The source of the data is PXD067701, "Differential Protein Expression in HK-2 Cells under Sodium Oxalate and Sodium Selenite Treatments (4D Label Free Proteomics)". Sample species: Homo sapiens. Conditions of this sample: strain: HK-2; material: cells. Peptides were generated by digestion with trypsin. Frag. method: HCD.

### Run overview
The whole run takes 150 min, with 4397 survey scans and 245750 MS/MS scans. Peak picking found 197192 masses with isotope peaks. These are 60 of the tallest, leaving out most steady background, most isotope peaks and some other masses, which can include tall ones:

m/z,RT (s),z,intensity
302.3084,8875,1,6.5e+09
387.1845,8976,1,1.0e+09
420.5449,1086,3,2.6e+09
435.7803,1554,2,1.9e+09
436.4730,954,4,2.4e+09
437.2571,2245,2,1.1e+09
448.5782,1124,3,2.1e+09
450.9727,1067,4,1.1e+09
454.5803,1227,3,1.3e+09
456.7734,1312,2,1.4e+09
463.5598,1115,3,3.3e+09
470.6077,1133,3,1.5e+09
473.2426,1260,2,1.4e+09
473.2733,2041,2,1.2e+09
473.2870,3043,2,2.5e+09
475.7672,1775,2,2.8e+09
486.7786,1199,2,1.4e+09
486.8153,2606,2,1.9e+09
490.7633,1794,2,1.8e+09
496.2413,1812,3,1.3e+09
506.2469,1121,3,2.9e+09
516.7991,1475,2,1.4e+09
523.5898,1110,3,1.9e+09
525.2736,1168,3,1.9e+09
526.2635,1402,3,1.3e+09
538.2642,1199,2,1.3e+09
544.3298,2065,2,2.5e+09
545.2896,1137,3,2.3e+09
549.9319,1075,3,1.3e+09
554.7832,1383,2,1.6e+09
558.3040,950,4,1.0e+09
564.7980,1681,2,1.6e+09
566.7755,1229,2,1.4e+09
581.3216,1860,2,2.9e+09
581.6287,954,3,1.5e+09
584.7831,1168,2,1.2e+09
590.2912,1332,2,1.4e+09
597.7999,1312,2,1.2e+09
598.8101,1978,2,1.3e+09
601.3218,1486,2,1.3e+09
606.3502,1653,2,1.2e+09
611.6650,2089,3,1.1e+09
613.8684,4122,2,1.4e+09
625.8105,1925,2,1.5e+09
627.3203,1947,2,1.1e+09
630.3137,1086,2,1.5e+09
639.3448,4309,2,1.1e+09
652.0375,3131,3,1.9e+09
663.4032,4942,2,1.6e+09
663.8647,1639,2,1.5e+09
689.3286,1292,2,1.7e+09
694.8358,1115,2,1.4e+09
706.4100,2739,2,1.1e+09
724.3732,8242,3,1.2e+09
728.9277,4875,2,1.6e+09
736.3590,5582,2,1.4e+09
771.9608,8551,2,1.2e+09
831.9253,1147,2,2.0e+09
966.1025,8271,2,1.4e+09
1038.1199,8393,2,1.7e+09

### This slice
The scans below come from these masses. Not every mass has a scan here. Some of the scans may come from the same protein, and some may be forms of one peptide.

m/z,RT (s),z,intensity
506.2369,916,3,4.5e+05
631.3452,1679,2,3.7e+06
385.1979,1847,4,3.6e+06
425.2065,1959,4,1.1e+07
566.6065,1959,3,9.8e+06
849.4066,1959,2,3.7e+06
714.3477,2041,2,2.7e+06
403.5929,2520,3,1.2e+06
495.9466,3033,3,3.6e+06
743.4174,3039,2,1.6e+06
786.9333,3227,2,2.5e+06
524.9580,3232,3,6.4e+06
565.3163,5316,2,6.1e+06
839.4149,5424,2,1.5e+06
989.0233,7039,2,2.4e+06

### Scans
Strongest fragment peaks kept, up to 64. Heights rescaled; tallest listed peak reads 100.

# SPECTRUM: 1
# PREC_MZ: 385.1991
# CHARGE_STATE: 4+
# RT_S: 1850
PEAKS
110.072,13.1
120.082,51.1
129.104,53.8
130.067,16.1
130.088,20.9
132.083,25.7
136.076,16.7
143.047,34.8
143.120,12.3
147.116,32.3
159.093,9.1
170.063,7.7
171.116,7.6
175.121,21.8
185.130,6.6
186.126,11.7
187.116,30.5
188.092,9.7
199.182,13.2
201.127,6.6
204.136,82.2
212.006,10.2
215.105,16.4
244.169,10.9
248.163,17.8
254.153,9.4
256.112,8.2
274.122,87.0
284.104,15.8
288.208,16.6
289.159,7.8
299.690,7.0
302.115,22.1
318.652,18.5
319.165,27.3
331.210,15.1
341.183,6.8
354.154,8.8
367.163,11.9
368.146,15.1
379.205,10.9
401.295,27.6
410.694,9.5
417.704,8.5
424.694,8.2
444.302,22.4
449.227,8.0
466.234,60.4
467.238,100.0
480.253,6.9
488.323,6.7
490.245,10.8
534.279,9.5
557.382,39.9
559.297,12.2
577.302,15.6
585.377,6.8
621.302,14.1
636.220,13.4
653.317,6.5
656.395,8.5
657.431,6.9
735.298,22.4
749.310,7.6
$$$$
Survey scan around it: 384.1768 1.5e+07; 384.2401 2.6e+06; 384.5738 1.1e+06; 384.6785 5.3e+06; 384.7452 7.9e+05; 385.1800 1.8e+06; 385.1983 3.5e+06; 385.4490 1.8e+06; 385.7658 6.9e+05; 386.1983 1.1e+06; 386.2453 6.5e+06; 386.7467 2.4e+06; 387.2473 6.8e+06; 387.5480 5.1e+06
Peak annotations: 147.116 = y1, 248.163 = y2, 379.205 = y3, 480.253 = y4, 577.302 = y5, 289.159 = y5^2+, 215.105 = b2, 735.298 = b6, 368.146 = b6^2+, 424.694 = b7^2+, 129.104 = y1-H2O, 130.088 = y1-NH3, 559.297 = y5-H2O, 110.072 = imm H
ID: VDDHMHLIPTMTK, probability 90%
Protein: Protein FAM136A (FAM136A, Q96C01)

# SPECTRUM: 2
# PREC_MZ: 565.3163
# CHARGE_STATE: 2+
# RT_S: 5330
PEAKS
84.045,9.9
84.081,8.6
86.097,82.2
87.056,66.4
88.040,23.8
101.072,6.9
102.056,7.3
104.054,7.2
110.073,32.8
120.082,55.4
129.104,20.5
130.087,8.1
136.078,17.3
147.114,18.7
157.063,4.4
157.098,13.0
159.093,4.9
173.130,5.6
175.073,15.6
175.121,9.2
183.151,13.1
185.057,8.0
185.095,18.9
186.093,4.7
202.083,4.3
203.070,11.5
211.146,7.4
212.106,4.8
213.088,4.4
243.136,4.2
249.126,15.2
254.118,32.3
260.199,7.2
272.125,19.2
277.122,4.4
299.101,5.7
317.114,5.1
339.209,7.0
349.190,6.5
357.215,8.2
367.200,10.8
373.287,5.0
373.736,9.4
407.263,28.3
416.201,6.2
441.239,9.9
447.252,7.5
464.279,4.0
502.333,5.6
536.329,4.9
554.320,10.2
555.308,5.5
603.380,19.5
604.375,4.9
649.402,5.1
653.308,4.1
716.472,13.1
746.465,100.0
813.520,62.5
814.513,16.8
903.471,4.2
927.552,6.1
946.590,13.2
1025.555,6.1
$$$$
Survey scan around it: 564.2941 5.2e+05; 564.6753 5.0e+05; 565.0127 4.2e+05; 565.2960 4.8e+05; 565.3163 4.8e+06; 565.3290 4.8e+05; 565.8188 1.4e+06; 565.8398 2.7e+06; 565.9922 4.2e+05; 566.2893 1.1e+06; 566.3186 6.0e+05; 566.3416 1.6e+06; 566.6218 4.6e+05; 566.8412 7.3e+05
Peak annotations: 147.114 = y1, 260.199 = y2, 373.287 = y3, 502.333 = y4, 603.380 = y5, 716.472 = y6, 813.520 = y7, 407.263 = y7^2+, 927.552 = y8, 464.279 = y8^2+, 203.070 = b2, 317.114 = b3, 129.104 = y1-H2O, 130.087 = y1-NH3, 185.057 = b2-H2O, 299.101 = b3-H2O, 88.040 = a1, 175.073 = a2, 441.239 = internal PLTE, 84.045 = imm E-H2O, 84.081 = imm K-NH3, 86.097 = imm L/I, 87.056 = imm N, 102.056 = imm E
ID: DSNPLTEILK, probability 99%
Protein: Splicing factor 45 (RBM17, Q96I25)

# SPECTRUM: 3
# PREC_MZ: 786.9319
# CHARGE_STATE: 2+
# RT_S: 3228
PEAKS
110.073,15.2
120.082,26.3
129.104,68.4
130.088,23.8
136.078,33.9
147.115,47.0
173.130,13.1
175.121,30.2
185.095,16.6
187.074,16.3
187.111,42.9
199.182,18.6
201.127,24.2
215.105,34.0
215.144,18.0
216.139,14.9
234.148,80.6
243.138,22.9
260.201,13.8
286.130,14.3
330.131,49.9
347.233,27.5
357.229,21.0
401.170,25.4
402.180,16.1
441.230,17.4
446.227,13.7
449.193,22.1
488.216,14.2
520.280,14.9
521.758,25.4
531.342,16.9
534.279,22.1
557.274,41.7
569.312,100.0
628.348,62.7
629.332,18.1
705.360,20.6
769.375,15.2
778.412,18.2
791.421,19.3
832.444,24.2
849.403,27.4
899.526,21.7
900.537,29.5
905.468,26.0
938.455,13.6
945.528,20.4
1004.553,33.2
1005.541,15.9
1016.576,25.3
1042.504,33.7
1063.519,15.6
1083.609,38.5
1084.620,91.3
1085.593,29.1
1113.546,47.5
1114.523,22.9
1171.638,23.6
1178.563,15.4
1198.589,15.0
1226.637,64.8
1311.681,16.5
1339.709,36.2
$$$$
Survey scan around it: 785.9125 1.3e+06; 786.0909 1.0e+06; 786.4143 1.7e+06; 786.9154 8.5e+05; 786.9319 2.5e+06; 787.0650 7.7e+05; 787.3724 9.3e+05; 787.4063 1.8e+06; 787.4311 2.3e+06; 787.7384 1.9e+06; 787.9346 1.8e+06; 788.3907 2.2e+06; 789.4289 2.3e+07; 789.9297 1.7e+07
Peak annotations: 147.115 = y1, 234.148 = y2, 347.233 = y3, 1004.553 = y9, 201.127 = b2, 357.229 = b3, 569.312 = b5, 1042.504 = b9, 521.758 = b9^2+, 1113.546 = b10, 557.274 = b10^2+, 1226.637 = b11, 1339.709 = b12, 129.104 = y1-H2O, 130.088 = y1-NH3, 216.139 = y2-H2O, 705.360 = b13-NH3^2+, 173.130 = a2, 120.082 = imm F
ID: SLRPDPNFDALISK, probability 99%
Protein: E3 ubiquitin-protein ligase RING2 (RNF2, Q99496) (or a close relative)

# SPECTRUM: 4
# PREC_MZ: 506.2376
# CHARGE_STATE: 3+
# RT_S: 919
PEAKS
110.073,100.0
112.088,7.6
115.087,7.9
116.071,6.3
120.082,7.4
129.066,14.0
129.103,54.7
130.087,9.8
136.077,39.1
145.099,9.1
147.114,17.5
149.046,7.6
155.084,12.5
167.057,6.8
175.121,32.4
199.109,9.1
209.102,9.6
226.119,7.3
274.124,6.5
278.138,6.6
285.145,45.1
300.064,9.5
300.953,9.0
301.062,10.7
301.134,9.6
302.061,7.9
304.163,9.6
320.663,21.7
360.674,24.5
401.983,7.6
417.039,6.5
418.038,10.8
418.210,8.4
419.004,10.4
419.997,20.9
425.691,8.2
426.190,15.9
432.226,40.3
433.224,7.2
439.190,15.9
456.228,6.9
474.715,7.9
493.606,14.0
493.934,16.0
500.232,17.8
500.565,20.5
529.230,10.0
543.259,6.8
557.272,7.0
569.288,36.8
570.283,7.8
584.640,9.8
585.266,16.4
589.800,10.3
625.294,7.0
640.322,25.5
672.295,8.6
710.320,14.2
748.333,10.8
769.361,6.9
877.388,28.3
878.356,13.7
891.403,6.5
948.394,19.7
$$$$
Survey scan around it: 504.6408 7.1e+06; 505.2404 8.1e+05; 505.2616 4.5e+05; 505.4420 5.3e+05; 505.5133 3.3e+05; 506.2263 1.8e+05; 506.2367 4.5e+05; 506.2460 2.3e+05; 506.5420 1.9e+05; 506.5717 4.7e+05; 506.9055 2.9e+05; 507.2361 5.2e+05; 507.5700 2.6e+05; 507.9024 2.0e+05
Peak annotations: 175.121 = y1, 304.163 = y2, 432.226 = y3, 569.288 = y4, 285.145 = y4^2+, 640.322 = y5, 320.663 = y5^2+, 769.361 = y6, 710.320 = y11^2+, 456.228 = b4, 585.266 = b5, 748.333 = b6, 877.388 = b7, 439.190 = b7^2+, 948.394 = b8, 474.715 = b8^2+, 557.272 = a5, 500.232 = precursor-H2O^3+, 500.565 = precursor-NH3^3+, 110.073 = imm H, 112.088 = imm R-NH3, 136.077 = imm Y
ID: PSRDEYEAHQER, probability 99%
Protein: E3 ubiquitin-protein ligase RING2 (RNF2, Q99496)

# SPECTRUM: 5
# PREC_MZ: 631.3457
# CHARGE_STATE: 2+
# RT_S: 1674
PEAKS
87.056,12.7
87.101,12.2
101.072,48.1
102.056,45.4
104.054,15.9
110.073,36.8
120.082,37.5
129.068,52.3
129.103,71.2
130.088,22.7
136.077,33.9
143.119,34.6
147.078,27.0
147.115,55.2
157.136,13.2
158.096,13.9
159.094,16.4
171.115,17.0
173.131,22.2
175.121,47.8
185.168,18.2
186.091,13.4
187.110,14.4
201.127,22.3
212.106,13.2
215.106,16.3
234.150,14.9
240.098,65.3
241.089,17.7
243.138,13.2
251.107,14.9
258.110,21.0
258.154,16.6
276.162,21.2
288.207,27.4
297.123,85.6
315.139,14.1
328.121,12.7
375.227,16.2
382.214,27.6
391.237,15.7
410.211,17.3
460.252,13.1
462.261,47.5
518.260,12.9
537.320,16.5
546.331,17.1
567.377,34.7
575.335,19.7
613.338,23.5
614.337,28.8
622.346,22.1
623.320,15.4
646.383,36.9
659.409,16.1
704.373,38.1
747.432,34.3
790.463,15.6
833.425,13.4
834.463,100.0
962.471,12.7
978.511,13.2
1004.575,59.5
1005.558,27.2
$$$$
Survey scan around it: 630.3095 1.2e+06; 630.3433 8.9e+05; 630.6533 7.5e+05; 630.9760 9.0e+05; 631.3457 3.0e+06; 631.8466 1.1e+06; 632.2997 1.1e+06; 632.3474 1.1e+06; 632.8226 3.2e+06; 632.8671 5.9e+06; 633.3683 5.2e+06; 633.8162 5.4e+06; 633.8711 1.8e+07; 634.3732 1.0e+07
Peak annotations: 147.115 = y1, 276.162 = y2, 375.227 = y3, 462.261 = y4, 646.383 = y6, 747.432 = y7, 834.463 = y8, 1004.575 = y10, 258.110 = b2, 129.103 = y1-H2O, 130.088 = y1-NH3, 240.098 = b2-H2O, 241.089 = b2-NH3, 297.123 = b3-H2O, 410.211 = b4-H2O, 102.056 = a1, 101.072 = imm Q
ID: EQGLSTALSVEK, probability 99%
Protein: Splicing factor 45 (RBM17, Q96I25)

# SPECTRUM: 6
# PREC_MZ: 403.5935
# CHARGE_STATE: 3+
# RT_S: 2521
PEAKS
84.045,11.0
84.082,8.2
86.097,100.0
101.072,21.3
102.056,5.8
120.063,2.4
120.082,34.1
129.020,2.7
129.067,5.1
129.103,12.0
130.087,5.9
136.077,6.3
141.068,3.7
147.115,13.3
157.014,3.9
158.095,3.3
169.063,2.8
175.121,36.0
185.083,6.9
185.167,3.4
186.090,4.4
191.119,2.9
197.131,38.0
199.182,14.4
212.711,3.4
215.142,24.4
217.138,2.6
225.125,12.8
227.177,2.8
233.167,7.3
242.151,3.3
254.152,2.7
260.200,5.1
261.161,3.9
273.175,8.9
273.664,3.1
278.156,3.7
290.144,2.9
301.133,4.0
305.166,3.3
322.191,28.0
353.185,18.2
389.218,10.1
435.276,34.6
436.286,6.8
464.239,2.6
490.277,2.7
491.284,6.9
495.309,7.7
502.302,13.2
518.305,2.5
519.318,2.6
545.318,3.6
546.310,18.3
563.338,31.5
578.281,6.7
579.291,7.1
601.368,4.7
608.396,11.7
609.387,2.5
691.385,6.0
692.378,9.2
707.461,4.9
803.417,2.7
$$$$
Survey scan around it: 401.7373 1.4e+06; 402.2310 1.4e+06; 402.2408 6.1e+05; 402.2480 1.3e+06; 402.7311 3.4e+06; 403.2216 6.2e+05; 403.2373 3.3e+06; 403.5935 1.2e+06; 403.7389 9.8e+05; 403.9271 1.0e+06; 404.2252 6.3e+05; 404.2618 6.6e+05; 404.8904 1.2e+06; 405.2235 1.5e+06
Peak annotations: 175.121 = y1, 290.144 = y2, 389.218 = y3, 502.302 = y4, 601.368 = y5, 495.309 = b4, 608.396 = b5, 707.461 = b6, 158.095 = y1-NH3, 101.072 = a1, 84.045 = imm Q-NH3, 86.097 = imm L/I
ID: QRPLLVLVDR, probability 99%
Protein: Sec1 family domain-containing protein 1 (SCFD1, Q8WVM8)

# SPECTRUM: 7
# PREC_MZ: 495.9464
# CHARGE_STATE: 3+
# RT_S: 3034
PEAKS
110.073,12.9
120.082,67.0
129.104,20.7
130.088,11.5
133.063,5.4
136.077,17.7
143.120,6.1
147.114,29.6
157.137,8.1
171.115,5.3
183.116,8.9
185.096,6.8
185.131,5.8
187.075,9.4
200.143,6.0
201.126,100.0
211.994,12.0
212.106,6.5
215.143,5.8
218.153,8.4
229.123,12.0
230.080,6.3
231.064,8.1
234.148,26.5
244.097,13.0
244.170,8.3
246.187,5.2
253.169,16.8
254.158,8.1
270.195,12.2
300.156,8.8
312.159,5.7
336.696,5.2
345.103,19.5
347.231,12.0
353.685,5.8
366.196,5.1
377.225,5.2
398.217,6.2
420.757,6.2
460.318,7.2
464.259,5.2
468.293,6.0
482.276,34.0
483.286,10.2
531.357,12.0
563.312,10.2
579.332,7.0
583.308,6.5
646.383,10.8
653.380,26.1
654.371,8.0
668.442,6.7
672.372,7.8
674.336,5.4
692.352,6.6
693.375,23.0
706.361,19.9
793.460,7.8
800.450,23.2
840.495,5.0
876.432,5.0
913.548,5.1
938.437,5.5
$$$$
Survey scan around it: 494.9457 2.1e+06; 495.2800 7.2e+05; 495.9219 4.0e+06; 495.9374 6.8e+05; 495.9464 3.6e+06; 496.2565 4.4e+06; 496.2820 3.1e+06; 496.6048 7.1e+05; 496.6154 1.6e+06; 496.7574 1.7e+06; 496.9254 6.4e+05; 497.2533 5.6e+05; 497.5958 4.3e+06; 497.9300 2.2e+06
Relative to scan 3, the neutral mass is about 87.03 Da lighter. Recurring here: that scan's y1, y2 and y3. Moved by the same mass: scan 3's b3 to 270.195 (b2 here), b5 to 482.276 (b4 here).
Peak annotations: 147.114 = y1, 234.148 = y2, 347.231 = y3, 460.318 = y4, 531.357 = y5, 646.383 = y6, 793.460 = y7, 270.195 = b2, 482.276 = b4, 579.332 = b5, 693.375 = b6, 129.104 = y1-H2O, 130.088 = y1-NH3, 253.169 = b2-NH3, 938.437 = b8-NH3, 300.156 = internal DAL, 120.082 = imm F
ID: LRPDPNFDALISK, probability 99%
Protein: E3 ubiquitin-protein ligase RING2 (RNF2, Q99496) (or a close relative)

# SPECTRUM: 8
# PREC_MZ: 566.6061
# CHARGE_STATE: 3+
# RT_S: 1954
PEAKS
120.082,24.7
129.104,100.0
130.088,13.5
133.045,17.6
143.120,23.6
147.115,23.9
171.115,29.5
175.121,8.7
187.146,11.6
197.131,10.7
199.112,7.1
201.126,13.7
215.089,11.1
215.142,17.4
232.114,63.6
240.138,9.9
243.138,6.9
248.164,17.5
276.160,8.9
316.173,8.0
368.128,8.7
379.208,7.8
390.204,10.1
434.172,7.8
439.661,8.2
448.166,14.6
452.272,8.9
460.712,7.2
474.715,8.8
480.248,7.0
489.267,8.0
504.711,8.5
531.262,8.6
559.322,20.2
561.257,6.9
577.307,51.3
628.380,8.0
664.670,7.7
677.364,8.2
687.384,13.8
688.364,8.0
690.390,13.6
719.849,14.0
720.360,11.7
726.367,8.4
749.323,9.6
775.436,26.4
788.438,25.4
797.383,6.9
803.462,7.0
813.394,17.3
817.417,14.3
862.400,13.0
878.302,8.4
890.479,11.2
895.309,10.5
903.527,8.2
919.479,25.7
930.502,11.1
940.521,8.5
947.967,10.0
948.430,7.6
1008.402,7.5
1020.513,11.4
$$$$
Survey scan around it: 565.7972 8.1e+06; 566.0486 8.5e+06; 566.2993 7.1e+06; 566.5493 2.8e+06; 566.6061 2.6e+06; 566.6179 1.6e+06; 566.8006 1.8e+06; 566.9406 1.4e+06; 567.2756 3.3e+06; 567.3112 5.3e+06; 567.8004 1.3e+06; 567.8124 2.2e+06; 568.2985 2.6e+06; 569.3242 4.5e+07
Against scan 1, the neutral mass is about 160.03 Da heavier. Recurring here: scan 1's y1, y2, y3, y4 and y5. Moved by the same mass, divided by the ion's charge: scan 1's b6 to 895.309 (b7 here), b6^2+ to 448.166 (b7^2+ here), b7^2+ to 504.711 (b8^2+ here).
Peak annotations: 147.115 = y1, 248.164 = y2, 379.208 = y3, 480.248 = y4, 577.307 = y5, 690.390 = y6, 803.462 = y7, 940.521 = y8, 719.849 = y12^2+, 895.309 = b7, 448.166 = b7^2+, 1008.402 = b8, 504.711 = b8^2+, 561.257 = b9^2+, 129.104 = y1-H2O, 130.088 = y1-NH3, 133.045 = a1, 232.114 = a2
ID: C(+57.02)VDDHMHLIPTMTK, probability 99%
Protein: Protein FAM136A (FAM136A, Q96C01)

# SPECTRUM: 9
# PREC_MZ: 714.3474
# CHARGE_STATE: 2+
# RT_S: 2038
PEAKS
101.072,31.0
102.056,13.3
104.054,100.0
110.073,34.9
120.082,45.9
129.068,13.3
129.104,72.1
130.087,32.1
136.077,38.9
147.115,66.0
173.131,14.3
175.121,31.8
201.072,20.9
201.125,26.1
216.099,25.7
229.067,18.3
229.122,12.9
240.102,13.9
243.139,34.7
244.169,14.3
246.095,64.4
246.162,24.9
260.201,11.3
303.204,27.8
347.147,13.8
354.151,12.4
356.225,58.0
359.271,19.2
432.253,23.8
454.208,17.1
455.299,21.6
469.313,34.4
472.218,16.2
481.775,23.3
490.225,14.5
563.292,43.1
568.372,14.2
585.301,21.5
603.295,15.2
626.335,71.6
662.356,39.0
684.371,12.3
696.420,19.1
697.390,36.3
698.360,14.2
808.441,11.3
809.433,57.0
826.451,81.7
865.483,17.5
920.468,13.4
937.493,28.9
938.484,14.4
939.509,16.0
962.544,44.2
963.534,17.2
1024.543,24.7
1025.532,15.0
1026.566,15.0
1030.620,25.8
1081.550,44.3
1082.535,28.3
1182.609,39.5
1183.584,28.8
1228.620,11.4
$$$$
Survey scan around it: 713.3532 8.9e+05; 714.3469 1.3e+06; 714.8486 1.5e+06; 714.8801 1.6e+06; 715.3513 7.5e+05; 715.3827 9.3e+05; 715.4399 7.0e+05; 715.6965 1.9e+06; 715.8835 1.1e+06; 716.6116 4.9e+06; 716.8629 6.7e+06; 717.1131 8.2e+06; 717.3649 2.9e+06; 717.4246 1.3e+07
Peak annotations: 147.115 = y1, 303.204 = y3, 432.253 = y4, 563.292 = y5, 662.356 = y6, 809.433 = y7, 937.493 = y8, 1081.550 = y10, 1182.609 = y11, 246.095 = b2, 347.147 = b3, 129.104 = y1-H2O, 130.087 = y1-NH3, 920.468 = y8-NH3, 229.067 = b2-NH3, 101.072 = imm Q, 102.056 = imm E, 104.054 = imm M, 120.082 = imm F
ID: MNTGSQFVMEGVK, probability 99%
Protein: Sec1 family domain-containing protein 1 (SCFD1, Q8WVM8)

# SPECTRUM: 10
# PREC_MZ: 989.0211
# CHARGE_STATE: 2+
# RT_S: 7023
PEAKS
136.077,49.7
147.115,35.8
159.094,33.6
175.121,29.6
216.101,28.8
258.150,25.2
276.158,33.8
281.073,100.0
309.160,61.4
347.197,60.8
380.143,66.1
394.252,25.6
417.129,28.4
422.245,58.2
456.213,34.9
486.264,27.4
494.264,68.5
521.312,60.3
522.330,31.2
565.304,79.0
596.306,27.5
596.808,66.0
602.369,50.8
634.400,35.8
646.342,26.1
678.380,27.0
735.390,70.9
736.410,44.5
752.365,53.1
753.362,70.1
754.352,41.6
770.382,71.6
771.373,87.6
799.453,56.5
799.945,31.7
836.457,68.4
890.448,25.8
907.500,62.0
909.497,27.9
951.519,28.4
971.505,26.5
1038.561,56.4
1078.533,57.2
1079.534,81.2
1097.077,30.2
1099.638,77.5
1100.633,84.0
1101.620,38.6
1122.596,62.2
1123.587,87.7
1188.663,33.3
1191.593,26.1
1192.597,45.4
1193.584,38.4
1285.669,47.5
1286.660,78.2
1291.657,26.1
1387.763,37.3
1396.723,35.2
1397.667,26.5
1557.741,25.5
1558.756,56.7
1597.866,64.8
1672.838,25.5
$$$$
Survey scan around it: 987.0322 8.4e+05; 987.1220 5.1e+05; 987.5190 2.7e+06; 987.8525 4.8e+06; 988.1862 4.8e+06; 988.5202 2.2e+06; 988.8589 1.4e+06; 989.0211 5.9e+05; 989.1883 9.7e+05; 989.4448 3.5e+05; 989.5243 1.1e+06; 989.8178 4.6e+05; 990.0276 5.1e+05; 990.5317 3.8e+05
Peak annotations: 147.115 = y1, 276.158 = y2, 1188.663 = y11, 1387.763 = y13, 799.453 = y15^2+, 281.073 = b2, 380.143 = b3, 258.150 = y2-H2O, 771.373 = b7-H2O
ID: C(+39.99)HVPLAQAQALVTSELEK, probability 40%
Protein: Protein FAM136A (FAM136A, Q96C01), if the peptide is right

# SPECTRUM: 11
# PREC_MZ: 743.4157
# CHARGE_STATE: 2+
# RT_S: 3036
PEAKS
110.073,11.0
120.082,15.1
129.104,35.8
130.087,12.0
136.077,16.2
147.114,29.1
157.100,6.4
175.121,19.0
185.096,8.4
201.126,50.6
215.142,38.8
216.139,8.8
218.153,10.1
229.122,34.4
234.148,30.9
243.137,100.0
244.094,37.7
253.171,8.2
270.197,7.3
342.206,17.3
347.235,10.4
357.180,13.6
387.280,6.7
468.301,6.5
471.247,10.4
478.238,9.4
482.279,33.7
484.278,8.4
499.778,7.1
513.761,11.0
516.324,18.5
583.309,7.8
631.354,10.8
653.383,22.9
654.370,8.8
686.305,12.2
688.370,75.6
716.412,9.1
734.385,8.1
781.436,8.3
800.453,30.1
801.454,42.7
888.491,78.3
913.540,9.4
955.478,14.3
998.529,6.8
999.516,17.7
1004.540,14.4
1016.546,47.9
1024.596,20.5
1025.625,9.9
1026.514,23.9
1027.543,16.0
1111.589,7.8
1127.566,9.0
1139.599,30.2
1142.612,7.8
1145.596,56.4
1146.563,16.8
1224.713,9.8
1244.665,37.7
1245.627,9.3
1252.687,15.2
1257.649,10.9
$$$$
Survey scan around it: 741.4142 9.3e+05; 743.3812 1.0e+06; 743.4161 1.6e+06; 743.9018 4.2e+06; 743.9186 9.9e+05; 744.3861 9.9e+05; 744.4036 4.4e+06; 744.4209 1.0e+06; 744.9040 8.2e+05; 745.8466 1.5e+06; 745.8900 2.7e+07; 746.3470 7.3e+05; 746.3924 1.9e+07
The same neutral mass as scan 7, at another charge and at about the same time. The peaks in common include scan 7's b2, b4, y1, y2 and y3.
Peak annotations: 147.114 = y1, 234.148 = y2, 347.235 = y3, 270.197 = b2, 482.279 = b4, 955.478 = b8, 478.238 = b8^2+, 1026.514 = b9, 513.761 = b9^2+, 1139.599 = b10, 1252.687 = b11, 129.104 = y1-H2O, 130.087 = y1-NH3, 216.139 = y2-H2O, 253.171 = b2-NH3, 120.082 = imm F
ID: LRPDPNFDALISK, probability 99%
Protein: E3 ubiquitin-protein ligase RING2 (RNF2, Q99496) (or a close relative)

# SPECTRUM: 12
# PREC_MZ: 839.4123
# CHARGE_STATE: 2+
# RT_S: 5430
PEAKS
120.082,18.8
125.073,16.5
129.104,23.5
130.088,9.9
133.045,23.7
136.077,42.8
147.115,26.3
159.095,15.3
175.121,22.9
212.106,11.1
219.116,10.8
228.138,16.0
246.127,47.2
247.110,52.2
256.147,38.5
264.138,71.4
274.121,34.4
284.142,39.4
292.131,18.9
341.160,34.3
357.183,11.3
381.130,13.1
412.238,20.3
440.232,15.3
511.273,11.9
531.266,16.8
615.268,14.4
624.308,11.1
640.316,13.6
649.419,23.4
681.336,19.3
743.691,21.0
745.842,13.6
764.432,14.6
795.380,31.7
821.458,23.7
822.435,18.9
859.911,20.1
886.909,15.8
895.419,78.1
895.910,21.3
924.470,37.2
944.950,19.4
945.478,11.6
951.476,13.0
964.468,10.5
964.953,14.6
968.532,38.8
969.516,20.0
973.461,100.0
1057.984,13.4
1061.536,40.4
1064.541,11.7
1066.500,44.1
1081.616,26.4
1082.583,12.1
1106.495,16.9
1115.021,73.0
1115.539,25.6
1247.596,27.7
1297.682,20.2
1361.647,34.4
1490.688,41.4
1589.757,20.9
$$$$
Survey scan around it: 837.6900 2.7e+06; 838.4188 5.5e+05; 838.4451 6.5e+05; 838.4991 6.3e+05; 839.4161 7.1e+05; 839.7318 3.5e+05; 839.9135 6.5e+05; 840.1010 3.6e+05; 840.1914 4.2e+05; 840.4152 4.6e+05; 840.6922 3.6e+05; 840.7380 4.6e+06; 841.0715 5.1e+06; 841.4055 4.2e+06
Peak annotations: 147.115 = y1, 821.458 = y7, 968.532 = y8, 1081.616 = y9, 1297.682 = y11, 381.130 = b3, 129.104 = y1-H2O, 130.088 = y1-NH3, 120.082 = imm F, 133.045 = imm C(cam), 136.077 = imm Y
ID: YGC(+57.02)SELFNATQFIK, probability 85%
Protein: Sec1 family domain-containing protein 1 (SCFD1, Q8WVM8)

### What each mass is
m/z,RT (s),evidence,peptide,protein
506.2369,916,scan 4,PSRDEYEAHQER,RNF2
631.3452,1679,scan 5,EQGLSTALSVEK,RBM17
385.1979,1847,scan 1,VDDHMHLIPTMTK,FAM136A
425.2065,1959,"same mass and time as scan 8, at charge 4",C(+57.02)VDDHMHLIPTMTK,FAM136A
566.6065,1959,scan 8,C(+57.02)VDDHMHLIPTMTK,FAM136A
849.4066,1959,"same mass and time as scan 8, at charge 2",C(+57.02)VDDHMHLIPTMTK,FAM136A
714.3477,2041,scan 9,MNTGSQFVMEGVK,SCFD1
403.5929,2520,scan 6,QRPLLVLVDR,SCFD1
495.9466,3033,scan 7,LRPDPNFDALISK,RNF2 (or a close relative)
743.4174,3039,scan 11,LRPDPNFDALISK,RNF2 (or a close relative)
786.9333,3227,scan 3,SLRPDPNFDALISK,RNF2 (or a close relative)
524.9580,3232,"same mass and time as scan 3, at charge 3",SLRPDPNFDALISK,RNF2 (or a close relative)
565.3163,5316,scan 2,DSNPLTEILK,RBM17
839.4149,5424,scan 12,YGC(+57.02)SELFNATQFIK,SCFD1
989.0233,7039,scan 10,C(+39.99)HVPLAQAQALVTSELEK (only a guess),"FAM136A, if the peptide is right"

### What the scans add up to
- Scans 1 and 8: 2 peptides of Protein FAM136A (FAM136A, Q96C01). These scans cover residues 114-127 of its 138 residues. Scan 10 may belong here too.
- Scans 2 and 5: 2 peptides of Splicing factor 45 (RBM17, Q96I25). These scans cover residues 258-269 and 292-301 of its 401 residues.
- Scans 3, 4, 7 and 11: 3 peptides of E3 ubiquitin-protein ligase RING2 (RNF2, Q99496). These scans cover residues 99-112 and 115-126 of its 336 residues. 2 of the peptides could also come from a close relative.
- Scans 6, 9 and 12: 3 peptides of Sec1 family domain-containing protein 1 (SCFD1, Q8WVM8). These scans cover residues 254-263, 524-536 and 621-634 of its 642 residues.